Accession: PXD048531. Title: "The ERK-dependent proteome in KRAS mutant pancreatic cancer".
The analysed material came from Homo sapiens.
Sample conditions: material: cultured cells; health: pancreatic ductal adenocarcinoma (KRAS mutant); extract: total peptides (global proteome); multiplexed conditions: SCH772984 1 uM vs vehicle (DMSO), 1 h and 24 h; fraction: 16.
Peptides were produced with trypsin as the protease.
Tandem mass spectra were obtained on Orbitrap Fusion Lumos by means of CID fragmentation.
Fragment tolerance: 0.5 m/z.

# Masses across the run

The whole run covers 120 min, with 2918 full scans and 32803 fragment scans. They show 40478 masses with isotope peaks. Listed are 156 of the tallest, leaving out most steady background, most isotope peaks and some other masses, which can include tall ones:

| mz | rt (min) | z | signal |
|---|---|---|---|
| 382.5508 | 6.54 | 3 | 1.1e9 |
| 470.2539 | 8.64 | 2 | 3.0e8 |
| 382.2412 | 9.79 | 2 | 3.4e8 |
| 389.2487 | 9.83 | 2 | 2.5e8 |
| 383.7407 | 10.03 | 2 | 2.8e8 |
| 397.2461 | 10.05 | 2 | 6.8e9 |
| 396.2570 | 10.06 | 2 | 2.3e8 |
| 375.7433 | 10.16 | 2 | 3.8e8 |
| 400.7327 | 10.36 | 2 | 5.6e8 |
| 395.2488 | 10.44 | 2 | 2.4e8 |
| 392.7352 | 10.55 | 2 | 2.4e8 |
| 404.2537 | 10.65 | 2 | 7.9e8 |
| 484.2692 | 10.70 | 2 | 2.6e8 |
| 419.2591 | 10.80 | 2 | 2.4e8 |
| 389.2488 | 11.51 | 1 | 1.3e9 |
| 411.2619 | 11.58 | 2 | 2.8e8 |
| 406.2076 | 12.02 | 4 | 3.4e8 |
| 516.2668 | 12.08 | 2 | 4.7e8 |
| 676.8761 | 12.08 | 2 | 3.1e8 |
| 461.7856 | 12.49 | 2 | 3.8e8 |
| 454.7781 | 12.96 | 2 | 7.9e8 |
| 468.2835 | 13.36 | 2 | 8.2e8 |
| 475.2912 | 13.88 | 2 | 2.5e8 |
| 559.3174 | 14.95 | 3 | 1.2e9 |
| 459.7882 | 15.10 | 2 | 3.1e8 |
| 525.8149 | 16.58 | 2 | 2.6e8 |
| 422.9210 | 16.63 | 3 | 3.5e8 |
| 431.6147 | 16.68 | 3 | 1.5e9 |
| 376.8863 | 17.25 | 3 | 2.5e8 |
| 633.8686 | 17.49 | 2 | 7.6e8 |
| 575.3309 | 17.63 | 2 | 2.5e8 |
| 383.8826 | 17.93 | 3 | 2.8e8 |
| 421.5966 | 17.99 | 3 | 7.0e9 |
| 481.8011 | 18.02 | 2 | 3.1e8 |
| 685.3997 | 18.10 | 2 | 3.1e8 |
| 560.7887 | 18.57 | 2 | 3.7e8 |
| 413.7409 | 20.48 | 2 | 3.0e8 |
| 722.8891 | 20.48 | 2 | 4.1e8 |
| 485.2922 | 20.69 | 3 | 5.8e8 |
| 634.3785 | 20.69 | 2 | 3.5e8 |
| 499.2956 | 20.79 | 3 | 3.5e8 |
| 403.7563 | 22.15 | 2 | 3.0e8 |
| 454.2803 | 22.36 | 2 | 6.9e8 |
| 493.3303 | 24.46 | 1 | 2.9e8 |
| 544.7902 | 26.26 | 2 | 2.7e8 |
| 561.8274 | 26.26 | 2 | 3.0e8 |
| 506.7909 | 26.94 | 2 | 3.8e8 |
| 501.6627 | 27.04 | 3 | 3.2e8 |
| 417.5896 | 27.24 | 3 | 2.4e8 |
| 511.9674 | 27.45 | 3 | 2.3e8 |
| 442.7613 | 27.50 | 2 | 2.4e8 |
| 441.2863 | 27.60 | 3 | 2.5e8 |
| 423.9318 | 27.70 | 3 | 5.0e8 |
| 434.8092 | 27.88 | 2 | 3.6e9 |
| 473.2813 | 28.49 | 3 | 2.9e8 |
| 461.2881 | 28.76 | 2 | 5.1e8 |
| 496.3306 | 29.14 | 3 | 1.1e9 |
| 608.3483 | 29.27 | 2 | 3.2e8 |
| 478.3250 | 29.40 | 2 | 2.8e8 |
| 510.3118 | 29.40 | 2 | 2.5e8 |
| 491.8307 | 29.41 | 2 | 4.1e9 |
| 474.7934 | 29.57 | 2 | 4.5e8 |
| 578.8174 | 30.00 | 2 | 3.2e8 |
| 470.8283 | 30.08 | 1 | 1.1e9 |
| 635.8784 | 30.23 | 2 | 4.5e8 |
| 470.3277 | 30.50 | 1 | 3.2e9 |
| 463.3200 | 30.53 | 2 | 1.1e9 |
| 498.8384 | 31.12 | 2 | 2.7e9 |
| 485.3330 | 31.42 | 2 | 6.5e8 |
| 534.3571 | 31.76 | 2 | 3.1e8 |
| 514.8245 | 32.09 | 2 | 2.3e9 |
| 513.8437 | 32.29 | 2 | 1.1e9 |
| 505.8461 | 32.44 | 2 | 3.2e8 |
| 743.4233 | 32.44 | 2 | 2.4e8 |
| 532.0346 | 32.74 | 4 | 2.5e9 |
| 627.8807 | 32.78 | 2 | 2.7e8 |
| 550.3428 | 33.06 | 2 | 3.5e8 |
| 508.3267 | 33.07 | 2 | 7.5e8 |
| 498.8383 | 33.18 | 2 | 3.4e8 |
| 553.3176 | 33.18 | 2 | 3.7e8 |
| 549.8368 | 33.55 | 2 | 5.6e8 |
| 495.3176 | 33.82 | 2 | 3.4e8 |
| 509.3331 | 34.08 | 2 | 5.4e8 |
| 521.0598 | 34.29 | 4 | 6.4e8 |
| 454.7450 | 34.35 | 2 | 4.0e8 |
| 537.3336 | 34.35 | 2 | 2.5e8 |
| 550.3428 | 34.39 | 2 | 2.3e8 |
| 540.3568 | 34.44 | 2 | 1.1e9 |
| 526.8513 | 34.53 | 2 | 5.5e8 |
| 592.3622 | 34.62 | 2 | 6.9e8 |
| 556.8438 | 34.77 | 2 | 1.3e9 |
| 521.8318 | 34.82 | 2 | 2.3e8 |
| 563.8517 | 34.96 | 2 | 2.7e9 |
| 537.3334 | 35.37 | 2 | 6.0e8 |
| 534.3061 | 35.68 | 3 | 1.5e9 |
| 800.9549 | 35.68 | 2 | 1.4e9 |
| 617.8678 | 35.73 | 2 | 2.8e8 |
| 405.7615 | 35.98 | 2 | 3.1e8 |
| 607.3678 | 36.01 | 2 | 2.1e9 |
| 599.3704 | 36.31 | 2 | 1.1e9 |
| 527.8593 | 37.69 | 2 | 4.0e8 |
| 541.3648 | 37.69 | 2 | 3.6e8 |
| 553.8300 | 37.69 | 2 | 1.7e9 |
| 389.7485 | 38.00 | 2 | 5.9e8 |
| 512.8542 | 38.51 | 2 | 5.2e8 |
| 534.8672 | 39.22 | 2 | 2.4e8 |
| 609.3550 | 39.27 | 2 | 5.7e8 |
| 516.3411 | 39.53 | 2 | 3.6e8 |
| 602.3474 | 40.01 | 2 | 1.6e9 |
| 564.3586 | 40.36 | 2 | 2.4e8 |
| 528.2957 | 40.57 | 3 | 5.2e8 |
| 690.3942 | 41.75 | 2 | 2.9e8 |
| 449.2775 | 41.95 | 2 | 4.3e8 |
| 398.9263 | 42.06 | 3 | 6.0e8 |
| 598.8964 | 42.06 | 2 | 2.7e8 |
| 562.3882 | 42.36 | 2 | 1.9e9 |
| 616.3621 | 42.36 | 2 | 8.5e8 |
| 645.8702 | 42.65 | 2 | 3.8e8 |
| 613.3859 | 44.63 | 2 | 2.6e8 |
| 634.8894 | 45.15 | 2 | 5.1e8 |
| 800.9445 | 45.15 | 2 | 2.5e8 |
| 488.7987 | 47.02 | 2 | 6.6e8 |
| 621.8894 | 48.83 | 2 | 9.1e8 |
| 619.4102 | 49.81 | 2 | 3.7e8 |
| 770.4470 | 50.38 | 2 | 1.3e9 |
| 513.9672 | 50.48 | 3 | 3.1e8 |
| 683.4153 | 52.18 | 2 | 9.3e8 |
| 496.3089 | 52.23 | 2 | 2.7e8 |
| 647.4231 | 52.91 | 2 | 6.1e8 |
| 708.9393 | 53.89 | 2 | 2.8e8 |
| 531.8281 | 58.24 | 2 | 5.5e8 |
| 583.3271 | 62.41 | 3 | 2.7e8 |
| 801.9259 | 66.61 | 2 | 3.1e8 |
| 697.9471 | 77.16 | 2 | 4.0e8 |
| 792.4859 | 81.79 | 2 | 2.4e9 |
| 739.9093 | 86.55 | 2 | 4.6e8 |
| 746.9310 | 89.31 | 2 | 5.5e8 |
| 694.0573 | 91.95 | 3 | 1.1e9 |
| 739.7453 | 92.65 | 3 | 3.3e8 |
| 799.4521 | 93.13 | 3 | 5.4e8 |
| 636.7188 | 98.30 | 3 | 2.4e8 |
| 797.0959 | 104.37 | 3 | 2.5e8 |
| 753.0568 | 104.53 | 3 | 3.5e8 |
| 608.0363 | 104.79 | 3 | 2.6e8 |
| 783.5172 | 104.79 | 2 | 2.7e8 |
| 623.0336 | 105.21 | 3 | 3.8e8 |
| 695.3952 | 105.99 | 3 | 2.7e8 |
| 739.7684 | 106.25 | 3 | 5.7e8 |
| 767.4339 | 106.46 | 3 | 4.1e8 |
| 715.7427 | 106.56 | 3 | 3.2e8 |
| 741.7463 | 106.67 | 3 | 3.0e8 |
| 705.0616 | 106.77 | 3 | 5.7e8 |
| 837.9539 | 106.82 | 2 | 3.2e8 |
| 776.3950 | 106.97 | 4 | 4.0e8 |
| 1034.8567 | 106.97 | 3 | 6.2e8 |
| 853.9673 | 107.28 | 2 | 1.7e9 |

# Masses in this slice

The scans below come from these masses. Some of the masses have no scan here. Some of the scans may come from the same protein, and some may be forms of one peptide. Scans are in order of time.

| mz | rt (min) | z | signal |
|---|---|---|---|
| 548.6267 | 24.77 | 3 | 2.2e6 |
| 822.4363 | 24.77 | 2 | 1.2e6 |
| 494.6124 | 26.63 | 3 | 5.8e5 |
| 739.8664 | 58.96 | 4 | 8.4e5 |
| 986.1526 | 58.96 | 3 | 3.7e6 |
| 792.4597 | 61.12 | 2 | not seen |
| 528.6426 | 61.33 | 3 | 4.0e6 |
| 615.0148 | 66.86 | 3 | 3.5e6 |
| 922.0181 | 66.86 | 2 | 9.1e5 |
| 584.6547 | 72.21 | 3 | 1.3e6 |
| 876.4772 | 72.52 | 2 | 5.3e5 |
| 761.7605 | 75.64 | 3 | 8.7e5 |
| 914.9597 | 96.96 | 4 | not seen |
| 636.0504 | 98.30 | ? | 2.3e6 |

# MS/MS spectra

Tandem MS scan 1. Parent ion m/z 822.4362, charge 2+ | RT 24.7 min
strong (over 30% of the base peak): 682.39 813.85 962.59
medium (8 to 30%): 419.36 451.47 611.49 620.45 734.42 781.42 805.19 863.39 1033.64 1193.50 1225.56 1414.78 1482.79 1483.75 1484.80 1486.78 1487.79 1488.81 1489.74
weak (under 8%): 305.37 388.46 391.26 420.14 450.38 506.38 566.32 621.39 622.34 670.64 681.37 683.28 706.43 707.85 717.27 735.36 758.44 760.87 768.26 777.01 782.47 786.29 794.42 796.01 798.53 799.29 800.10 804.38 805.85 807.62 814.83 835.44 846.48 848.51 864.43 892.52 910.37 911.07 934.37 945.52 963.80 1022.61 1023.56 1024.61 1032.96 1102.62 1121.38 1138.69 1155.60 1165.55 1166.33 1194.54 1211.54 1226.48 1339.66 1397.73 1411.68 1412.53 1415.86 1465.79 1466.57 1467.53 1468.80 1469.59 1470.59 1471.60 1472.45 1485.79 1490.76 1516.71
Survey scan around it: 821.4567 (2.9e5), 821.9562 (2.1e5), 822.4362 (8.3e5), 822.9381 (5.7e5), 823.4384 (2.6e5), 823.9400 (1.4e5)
Best hit: [+304.2071]-NSNNEVAC[+57.0215]K[+304.2071] (prob. 99%)
Protein: WD repeat-containing protein 76 (WDR76, Q9H967)
Identified fragments:
  451.47 y1
  611.49 y2
  682.39 y3
  781.42 y4
  910.37 y5
  1024.61 y6
  1138.69 y7
  1225.56 y8
  419.36 b1
  506.38 b2
  620.45 b3
  734.42 b4
  863.39 b5
  962.59 b6
  1033.64 b7
  1193.50 b8
  706.43 a4
  835.44 a5
  813.85 parent-H2O^2
  621.39 b3 isotope
  683.28 y3 isotope
  735.36 b4 isotope
  782.47 y4 isotope
  864.43 b5 isotope
  1194.54 b8 isotope
  1226.48 y8 isotope

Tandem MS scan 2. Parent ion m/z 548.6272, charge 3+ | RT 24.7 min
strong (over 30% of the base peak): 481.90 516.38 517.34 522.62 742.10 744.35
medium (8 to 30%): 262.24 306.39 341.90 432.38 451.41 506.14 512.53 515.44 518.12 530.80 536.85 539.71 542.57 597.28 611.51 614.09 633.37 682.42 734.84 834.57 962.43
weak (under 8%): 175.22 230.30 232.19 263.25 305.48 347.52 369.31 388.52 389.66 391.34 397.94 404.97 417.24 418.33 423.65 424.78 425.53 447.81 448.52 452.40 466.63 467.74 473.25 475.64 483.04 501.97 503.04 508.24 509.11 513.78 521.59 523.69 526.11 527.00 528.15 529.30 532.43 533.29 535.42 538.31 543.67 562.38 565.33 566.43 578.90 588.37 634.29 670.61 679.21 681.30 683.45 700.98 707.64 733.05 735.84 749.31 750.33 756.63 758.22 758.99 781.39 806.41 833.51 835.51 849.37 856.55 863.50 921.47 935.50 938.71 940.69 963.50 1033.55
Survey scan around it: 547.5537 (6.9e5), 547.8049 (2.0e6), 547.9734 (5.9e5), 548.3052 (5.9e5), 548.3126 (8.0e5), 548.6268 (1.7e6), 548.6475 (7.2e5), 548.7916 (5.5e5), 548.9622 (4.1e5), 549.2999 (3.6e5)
The same neutral mass as scan 1, at another charge and at about the same time. Recurring here: that scan's b2, b5, b6, b7, y1, y2, y3 and y4.
Best hit: [+304.2071]-NSNNEVAC[+57.0215]K[+304.2071] (prob. 99%)
Protein: WD repeat-containing protein 76 (WDR76, Q9H967)
Identified fragments:
  451.41 y1
  611.51 y2
  306.39 y2^2
  682.42 y3
  341.90 y3^2
  781.39 y4
  506.14 b2
  863.50 b5
  432.38 b5^2
  962.43 b6
  481.90 b6^2
  1033.55 b7
  597.28 b8^2
  452.40 y1 isotope
  683.45 y3 isotope
  963.50 b6 isotope

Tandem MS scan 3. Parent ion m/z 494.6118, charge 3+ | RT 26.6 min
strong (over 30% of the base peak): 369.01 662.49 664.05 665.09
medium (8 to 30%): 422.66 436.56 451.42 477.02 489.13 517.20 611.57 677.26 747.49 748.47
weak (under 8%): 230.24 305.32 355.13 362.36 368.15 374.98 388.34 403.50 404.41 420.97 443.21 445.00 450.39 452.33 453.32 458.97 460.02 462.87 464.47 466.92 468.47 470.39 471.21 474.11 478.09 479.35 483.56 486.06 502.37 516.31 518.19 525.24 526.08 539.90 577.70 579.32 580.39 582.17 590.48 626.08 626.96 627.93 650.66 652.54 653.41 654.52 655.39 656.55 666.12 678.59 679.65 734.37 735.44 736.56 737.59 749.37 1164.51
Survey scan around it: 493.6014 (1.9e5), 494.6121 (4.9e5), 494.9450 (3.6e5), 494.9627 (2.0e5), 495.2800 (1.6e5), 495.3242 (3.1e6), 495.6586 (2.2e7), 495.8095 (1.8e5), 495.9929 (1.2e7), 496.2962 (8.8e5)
Best hit: [+304.2071]-VIC[+57.0215]GHC[+57.0215]K[+304.2071] (prob. 98%)
Protein: Type 1 phosphatidylinositol 4,5-bisphosphate 4-phosphatase (PIP4P1, Q86T03)
Identified fragments:
  451.42 y1
  611.57 y2
  748.47 y3
  483.56 y5^2
  404.41 b1
  517.20 b2
  677.26 b3
  734.37 b4
  436.56 b5^2
  516.31 b6^2
  452.33 y1 isotope
  518.19 b2 isotope
  749.37 y3 isotope

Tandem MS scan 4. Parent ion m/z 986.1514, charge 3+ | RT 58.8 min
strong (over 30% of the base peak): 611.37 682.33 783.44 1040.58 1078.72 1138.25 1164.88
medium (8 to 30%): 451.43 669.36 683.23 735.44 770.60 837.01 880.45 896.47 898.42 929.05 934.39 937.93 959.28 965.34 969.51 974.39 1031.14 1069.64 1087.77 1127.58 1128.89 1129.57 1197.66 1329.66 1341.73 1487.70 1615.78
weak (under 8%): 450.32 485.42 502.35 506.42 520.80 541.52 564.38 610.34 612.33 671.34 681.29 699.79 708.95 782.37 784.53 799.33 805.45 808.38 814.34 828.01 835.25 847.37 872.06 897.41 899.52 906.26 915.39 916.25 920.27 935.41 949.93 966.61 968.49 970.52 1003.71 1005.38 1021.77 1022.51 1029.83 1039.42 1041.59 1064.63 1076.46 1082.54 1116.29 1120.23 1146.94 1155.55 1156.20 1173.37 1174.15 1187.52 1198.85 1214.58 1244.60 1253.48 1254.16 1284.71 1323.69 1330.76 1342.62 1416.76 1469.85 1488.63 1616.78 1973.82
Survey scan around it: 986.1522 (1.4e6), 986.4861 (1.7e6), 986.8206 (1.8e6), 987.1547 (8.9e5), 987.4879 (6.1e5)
Best hit: [+304.2071]-GGSYTQAASSDSAQGSDVSLTAC[+57.0215]K[+304.2071] (prob. 99%)
Protein: HLA class I histocompatibility antigen, A alpha chain (HLA-A, P04439)
Identified fragments:
  451.43 y1
  611.37 y2
  682.33 y3
  783.44 y4
  896.47 y5
  1082.54 y7
  1197.66 y8
  1284.71 y9
  1341.73 y10
  671.34 y10^2
  1469.85 y11
  814.34 y13^2
  915.39 y15^2
  959.28 y16^2
  506.42 b3
  669.36 b4
  898.42 b6
  969.51 b7
  1040.58 b8
  1127.58 b9
  1214.58 b10
  1329.66 b11
  1416.76 b12
  708.95 b12^2
  1487.70 b13
  1615.78 b14
  808.38 b14^2
  837.01 b15^2
  937.93 b17^2
  1973.82 b18
  1031.14 b19^2
  1087.77 b20^2
  1138.25 b21^2
  966.61 y6-NH3
  1064.63 y7-H2O
  1323.69 y10-H2O
  929.05 b17-H2O^2
  1078.72 b20-H2O^2
  1164.88 b22-H2O^2
  1244.60 b23-H2O^2
  735.44 y11^2 or b13-H2O^2
  770.60 b5 or y12^2
  880.45 b16^2 or b6-H2O
  612.33 y2 isotope
  683.23 y3 isotope
  784.53 y4 isotope
  897.41 y5 isotope
  899.52 b6 isotope
  970.52 b7 isotope
  1041.59 b8 isotope
  1198.85 y8 isotope
  1330.76 b11 isotope
  1342.62 y10 isotope
  1488.63 b13 isotope
  1616.78 b14 isotope

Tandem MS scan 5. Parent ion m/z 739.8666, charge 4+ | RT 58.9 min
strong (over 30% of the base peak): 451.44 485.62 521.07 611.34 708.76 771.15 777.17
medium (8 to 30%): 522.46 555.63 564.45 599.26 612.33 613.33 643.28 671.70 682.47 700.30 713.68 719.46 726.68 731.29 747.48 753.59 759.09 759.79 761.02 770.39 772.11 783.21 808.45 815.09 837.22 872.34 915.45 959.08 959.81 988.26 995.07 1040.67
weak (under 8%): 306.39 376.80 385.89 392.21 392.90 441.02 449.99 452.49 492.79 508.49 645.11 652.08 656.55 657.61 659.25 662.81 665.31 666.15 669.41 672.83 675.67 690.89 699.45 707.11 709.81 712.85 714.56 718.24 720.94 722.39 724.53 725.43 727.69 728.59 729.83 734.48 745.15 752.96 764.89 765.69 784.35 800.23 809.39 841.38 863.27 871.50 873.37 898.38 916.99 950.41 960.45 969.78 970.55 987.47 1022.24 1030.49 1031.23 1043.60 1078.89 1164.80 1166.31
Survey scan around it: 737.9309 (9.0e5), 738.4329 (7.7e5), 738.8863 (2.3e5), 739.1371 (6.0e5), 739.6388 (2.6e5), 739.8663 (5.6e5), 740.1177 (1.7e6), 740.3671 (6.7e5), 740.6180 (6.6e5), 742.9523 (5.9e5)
The same neutral mass as scan 4, in a different charge state and at about the same time. Shared peaks include that scan's b14^2, b15^2, y1, y2, y3, y10^2, y15^2 and y16^2.
Best hit: [+304.2071]-GGSYTQAASSDSAQGSDVSLTAC[+57.0215]K[+304.2071] (prob. 99%)
Protein: HLA class I histocompatibility antigen, A alpha chain (HLA-A, P04439)
Identified fragments:
  451.44 y1
  611.34 y2
  682.47 y3
  671.70 y10^2
  771.15 y12^2
  872.34 y14^2
  915.45 y15^2
  959.08 y16^2
  669.41 b4
  770.39 b5
  898.38 b6
  485.62 b7^2
  1040.67 b8
  521.07 b8^2
  708.76 b12^2
  808.45 b14^2
  837.22 b15^2
  452.49 y1 isotope
  612.33 y2 isotope

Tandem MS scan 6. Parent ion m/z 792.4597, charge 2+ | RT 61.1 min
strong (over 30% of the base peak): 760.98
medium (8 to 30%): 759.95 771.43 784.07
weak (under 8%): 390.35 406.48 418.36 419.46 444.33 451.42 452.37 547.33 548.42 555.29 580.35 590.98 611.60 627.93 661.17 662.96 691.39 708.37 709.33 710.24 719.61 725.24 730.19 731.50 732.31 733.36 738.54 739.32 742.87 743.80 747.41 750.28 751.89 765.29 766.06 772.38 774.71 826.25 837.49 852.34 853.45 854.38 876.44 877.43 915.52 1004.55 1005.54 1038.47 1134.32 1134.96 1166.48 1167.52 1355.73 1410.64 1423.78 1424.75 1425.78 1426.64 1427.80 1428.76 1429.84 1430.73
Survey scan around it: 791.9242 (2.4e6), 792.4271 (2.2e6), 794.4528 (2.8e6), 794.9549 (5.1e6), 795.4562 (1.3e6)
Best hit: [+304.2071]-IESLEQEK[+304.2071] (prob. 90%)
Protein: Protein phosphatase 1 regulatory subunit 12A (PPP1R12A, O14974)
Identified fragments:
  451.42 y1
  580.35 y2
  708.37 y3
  837.49 y4
  418.36 b1
  747.41 b4
  876.44 b5
  419.46 b1 isotope
  709.33 y3 isotope

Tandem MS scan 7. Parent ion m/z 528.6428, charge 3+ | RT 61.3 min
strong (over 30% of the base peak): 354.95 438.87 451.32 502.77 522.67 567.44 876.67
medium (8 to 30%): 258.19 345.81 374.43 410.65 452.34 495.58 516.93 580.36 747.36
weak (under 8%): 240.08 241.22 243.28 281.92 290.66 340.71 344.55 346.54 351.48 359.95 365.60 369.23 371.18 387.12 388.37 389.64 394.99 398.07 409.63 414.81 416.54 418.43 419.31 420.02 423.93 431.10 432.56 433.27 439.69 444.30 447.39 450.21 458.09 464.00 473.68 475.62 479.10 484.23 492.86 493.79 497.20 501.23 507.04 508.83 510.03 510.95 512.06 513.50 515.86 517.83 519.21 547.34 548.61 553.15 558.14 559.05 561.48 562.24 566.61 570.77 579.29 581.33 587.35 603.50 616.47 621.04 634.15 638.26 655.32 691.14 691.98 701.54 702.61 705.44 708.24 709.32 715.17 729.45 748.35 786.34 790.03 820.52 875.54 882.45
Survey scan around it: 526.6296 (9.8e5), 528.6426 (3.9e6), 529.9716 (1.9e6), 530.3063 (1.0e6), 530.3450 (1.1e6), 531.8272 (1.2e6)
The same neutral mass as scan 6, at another charge and at about the same time. Shared peaks include that scan's b1, b4, b5, y1 and y2.
Best hit: [+304.2071]-IESLEQEK[+304.2071] (prob. 99%)
Protein: Protein phosphatase 1 regulatory subunit 12A (PPP1R12A, O14974)
Identified fragments:
  451.32 y1
  580.36 y2
  354.95 y3^2
  418.43 b1
  547.34 b2
  747.36 b4
  374.43 b4^2
  876.67 b5
  438.87 b5^2
  502.77 b6^2
  567.44 b7^2
  410.65 y4-H2O^2 or y4-NH3^2
  522.67 parent-H2O^3
  452.34 y1 isotope
  581.33 y2 isotope
  748.35 b4 isotope

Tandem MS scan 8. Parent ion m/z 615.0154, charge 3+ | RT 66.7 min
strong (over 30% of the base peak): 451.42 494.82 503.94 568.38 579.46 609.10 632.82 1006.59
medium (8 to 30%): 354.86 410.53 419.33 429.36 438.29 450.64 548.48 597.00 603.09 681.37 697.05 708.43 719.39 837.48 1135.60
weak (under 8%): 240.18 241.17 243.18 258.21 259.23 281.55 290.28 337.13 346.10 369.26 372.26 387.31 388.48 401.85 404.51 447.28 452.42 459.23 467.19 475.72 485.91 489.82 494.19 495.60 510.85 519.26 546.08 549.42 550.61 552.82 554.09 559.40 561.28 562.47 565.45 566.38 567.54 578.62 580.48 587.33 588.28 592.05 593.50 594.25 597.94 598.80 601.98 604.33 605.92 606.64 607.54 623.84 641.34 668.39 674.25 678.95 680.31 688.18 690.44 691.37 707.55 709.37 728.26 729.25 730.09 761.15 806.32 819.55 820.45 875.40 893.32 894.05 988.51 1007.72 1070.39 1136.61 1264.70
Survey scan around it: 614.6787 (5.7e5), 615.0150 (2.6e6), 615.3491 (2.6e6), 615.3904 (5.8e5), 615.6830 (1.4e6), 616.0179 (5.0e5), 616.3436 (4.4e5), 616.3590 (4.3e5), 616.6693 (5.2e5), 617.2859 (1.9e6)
Best hit: [+304.2071]-DVLSSSLEEQK[+304.2071] (prob. 99%)
Protein: Thyroid receptor-interacting protein 11 (TRIP11, Q15643)
Identified fragments:
  451.42 y1
  579.46 y2
  708.43 y3
  354.86 y3^2
  837.48 y4
  419.33 y4^2
  719.39 b4
  447.28 b6^2
  1006.59 b7
  503.94 b7^2
  1135.60 b8
  568.38 b8^2
  1264.70 b9
  632.82 b9^2
  697.05 b10^2
  690.44 y3-H2O
  820.45 y4-NH3
  438.29 b6-H2O^2
  494.82 b7-H2O^2
  609.10 parent-H2O^3
  452.42 y1 isotope
  580.48 y2 isotope
  709.37 y3 isotope
  1007.72 b7 isotope
  1136.61 b8 isotope

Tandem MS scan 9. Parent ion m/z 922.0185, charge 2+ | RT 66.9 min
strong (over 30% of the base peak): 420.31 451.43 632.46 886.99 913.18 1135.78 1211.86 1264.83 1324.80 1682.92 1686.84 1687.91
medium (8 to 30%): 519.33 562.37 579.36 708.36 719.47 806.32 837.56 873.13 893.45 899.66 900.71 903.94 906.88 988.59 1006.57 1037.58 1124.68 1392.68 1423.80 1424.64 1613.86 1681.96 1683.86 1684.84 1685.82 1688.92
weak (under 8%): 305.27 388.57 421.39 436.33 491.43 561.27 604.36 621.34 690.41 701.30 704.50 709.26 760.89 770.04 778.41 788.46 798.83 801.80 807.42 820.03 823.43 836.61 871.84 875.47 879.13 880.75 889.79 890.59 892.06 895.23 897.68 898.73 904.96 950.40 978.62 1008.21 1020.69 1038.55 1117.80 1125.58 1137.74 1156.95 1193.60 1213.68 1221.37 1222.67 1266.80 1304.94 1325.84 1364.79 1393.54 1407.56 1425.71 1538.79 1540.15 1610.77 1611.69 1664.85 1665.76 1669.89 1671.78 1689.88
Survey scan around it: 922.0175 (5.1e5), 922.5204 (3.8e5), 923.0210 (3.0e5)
Same neutral mass as scan 8, at another charge and at about the same time. Shared peaks include that scan's b4, b7, b8, b9, y1, y2, y3 and y4.
Best hit: [+304.2071]-DVLSSSLEEQK[+304.2071] (prob. 99%)
Protein: Thyroid receptor-interacting protein 11 (TRIP11, Q15643)
Identified fragments:
  451.43 y1
  579.36 y2
  708.36 y3
  837.56 y4
  1037.58 y6
  1124.68 y7
  1211.86 y8
  1324.80 y9
  1423.80 y10
  420.31 b1
  519.33 b2
  632.46 b3
  719.47 b4
  806.32 b5
  893.45 b6
  1006.57 b7
  1135.78 b8
  1264.83 b9
  1392.68 b10
  562.37 y2-NH3
  690.41 y3-H2O
  1020.69 y6-NH3
  1193.60 y8-H2O
  788.46 b5-H2O
  875.47 b6-H2O
  988.59 b7-H2O
  1117.80 b8-H2O
  491.43 a2
  604.36 a3
  978.62 a7
  1364.79 a10
  913.18 parent-H2O^2
  421.39 b1 isotope
  709.26 y3 isotope
  807.42 b5 isotope
  1038.55 y6 isotope
  1125.58 y7 isotope
  1325.84 y9 isotope
  1393.54 b10 isotope
  1424.64 y10 isotope

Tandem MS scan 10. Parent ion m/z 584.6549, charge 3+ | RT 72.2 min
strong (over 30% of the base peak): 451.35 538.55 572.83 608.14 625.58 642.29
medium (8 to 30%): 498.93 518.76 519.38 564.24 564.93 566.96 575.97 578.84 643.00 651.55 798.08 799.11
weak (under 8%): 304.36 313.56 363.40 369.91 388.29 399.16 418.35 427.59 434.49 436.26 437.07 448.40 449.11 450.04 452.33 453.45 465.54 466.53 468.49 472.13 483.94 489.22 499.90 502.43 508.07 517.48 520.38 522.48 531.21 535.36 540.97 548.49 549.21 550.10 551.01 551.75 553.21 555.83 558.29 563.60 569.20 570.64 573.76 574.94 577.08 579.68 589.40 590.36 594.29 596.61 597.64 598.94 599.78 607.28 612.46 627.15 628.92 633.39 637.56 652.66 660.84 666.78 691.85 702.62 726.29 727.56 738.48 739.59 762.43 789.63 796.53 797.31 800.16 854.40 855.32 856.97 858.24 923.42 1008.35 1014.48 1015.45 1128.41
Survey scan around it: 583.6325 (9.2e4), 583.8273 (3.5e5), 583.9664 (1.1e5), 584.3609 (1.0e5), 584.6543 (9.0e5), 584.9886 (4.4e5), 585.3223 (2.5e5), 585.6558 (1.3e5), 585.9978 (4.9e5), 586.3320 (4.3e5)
Best hit: [+304.2071]-IFDSSC[+57.0215]ISSK[+304.2071] (prob. 99%)
Protein: WD repeat-containing protein 76 (WDR76, Q9H967)
Identified fragments:
  451.35 y1
  538.55 y2
  625.58 y3
  738.48 y4
  450.04 y5^2
  418.35 b1
  1014.48 b6
  564.24 b7^2
  608.14 b8^2
  651.55 b9^2
  498.93 b6-H2O^2
  642.29 b9-H2O^2
  578.84 parent-H2O^3
  452.33 y1 isotope
  739.59 y4 isotope
  1015.45 b6 isotope

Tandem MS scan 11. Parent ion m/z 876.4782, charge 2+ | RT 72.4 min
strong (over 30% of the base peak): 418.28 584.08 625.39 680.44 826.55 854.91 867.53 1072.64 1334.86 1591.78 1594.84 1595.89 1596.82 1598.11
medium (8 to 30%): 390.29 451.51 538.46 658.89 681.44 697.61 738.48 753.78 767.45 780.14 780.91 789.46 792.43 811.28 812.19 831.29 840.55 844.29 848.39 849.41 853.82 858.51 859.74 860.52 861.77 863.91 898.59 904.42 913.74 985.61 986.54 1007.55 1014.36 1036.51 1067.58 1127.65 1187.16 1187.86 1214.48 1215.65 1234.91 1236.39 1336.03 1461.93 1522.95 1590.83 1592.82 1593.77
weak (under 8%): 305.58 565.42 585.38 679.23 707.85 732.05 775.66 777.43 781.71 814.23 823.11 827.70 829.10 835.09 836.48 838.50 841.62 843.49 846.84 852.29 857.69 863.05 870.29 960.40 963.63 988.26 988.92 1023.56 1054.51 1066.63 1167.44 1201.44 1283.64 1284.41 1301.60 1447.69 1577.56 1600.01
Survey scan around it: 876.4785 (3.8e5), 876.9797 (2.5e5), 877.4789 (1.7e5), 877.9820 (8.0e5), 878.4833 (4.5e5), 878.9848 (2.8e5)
The same neutral mass as scan 10, at another charge and at about the same time. Recurring here: scan 10's b1, b6, y1, y2, y3 and y4.
Best hit: [+304.2071]-IFDSSC[+57.0215]ISSK[+304.2071] (prob. 99%)
Protein: WD repeat-containing protein 76 (WDR76, Q9H967)
Identified fragments:
  451.51 y1
  538.46 y2
  625.39 y3
  738.48 y4
  898.59 y5
  985.61 y6
  1072.64 y7
  1187.86 y8
  1334.86 y9
  418.28 b1
  565.42 b2
  680.44 b3
  767.45 b4
  1014.36 b6
  1127.65 b7
  1214.48 b8
  1301.60 b9
  1054.51 y7-H2O
  836.48 b5-H2O
  1283.64 b9-H2O
  390.29 a1
  867.53 parent-H2O^2
  681.44 b3 isotope
  986.54 y6 isotope
  1215.65 b8 isotope
  1336.03 y9 isotope

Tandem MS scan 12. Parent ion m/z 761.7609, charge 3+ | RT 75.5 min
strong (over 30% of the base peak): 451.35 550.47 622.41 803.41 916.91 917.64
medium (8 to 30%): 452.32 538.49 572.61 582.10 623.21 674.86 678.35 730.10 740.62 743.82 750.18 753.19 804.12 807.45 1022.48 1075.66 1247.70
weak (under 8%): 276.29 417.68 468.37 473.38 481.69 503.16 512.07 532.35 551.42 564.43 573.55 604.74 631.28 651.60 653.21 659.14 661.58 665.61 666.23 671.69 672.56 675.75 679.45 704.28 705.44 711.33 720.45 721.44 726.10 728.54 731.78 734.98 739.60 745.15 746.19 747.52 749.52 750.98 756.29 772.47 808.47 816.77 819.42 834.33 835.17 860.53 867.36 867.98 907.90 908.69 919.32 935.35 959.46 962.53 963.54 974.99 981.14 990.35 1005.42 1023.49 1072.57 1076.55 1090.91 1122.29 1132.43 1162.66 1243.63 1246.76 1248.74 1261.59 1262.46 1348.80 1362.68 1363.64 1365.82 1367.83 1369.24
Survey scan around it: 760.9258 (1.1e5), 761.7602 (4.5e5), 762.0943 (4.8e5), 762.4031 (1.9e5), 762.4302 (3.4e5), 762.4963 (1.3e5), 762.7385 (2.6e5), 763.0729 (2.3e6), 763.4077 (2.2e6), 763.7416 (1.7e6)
Best hit: [+304.2071]-DETALQLSVSQEQVK[+304.2071] (prob. 99%)
Protein: Thyroid receptor-interacting protein 11 (TRIP11, Q15643)
Identified fragments:
  451.35 y1
  550.47 y2
  678.35 y3
  807.45 y4
  1022.48 y6
  834.33 b5
  962.53 b6
  1075.66 b7
  538.49 b7^2
  1162.66 b8
  582.10 b8^2
  1261.59 b9
  1348.80 b10
  674.86 b10^2
  803.41 b12^2
  916.91 b14^2
  730.10 b11-H2O^2
  622.41 a3 or b9-H2O^2
  452.32 y1 isotope
  551.42 y2 isotope
  679.45 y3 isotope
  808.47 y4 isotope
  835.17 b5 isotope
  963.54 b6 isotope
  1023.49 y6 isotope
  1076.55 b7 isotope
  1262.46 b9 isotope

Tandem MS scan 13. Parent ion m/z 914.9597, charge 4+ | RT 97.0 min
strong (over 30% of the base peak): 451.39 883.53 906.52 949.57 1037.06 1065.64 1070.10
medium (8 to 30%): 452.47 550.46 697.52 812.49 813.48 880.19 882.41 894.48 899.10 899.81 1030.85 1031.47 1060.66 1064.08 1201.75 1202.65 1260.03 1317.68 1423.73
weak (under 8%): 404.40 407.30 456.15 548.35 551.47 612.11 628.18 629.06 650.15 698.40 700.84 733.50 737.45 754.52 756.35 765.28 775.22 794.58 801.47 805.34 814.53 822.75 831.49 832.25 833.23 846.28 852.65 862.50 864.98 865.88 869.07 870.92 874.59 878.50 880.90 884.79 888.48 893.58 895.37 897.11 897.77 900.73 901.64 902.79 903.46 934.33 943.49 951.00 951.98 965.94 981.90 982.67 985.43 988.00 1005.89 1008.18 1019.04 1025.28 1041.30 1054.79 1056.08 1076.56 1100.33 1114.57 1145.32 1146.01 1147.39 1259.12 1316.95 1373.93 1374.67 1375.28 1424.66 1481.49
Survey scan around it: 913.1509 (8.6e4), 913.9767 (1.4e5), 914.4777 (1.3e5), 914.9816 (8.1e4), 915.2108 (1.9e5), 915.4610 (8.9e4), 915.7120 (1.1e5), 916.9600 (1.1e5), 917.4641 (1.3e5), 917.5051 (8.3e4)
Best hit: [+304.2071]-GADINYANVDGLTALHQAC[+57.0215]IDDNVDM[+15.9949]VK[+304.2071] (prob. 99%)
Protein: Protein phosphatase 1 regulatory subunit 12A (PPP1R12A, O14974)
Identified fragments:
  451.39 y1
  550.46 y2
  697.52 y3
  812.49 y4
  883.53 y21^3
  548.35 b3
  1201.75 b20^2
  893.58 y5-H2O
  894.48 y5-NH3
  452.47 y1 isotope
  551.47 y2 isotope
  698.40 y3 isotope
  813.48 y4 isotope
  895.37 y5-NH3 isotope

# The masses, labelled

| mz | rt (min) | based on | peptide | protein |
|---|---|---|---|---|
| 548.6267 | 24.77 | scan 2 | [+304.2071]-NSNNEVAC[+57.0215]K[+304.2071] | WDR76 |
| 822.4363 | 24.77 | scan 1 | [+304.2071]-NSNNEVAC[+57.0215]K[+304.2071] | WDR76 |
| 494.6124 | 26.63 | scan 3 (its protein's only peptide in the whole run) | [+304.2071]-VIC[+57.0215]GHC[+57.0215]K[+304.2071] | PIP4P1 (rests on one peptide) |
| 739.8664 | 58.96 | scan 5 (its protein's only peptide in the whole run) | [+304.2071]-GGSYTQAASSDSAQGSDVSLTAC[+57.0215]K[+304.2071] | HLA-A (rests on one peptide) |
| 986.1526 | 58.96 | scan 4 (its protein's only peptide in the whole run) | [+304.2071]-GGSYTQAASSDSAQGSDVSLTAC[+57.0215]K[+304.2071] | HLA-A (rests on one peptide) |
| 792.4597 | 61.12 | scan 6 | [+304.2071]-IESLEQEK[+304.2071] | PPP1R12A |
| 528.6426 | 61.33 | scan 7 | [+304.2071]-IESLEQEK[+304.2071] | PPP1R12A |
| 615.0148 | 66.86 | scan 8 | [+304.2071]-DVLSSSLEEQK[+304.2071] | TRIP11 |
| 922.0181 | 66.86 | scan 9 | [+304.2071]-DVLSSSLEEQK[+304.2071] | TRIP11 |
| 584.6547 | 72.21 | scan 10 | [+304.2071]-IFDSSC[+57.0215]ISSK[+304.2071] | WDR76 |
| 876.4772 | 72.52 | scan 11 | [+304.2071]-IFDSSC[+57.0215]ISSK[+304.2071] | WDR76 |
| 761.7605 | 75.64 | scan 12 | [+304.2071]-DETALQLSVSQEQVK[+304.2071] | TRIP11 |
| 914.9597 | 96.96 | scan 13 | [+304.2071]-GADINYANVDGLTALHQAC[+57.0215]IDDNVDM[+15.9949]VK[+304.2071] | PPP1R12A |
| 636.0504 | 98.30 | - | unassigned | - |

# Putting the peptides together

- Scans 1, 2, 10 and 11: 2 peptides of WD repeat-containing protein 76 (WDR76, Q9H967). These scans cover residues 74-82 and 522-531 of its 626 residues.
- Scans 6, 7 and 13: 2 peptides of Protein phosphatase 1 regulatory subunit 12A (PPP1R12A, O14974). These scans cover residues 63-90 and 334-341 of its 1030 residues.
- Scans 8, 9 and 12: 2 peptides of Thyroid receptor-interacting protein 11 (TRIP11, Q15643). These scans cover residues 794-804 and 1653-1667 of its 1979 residues.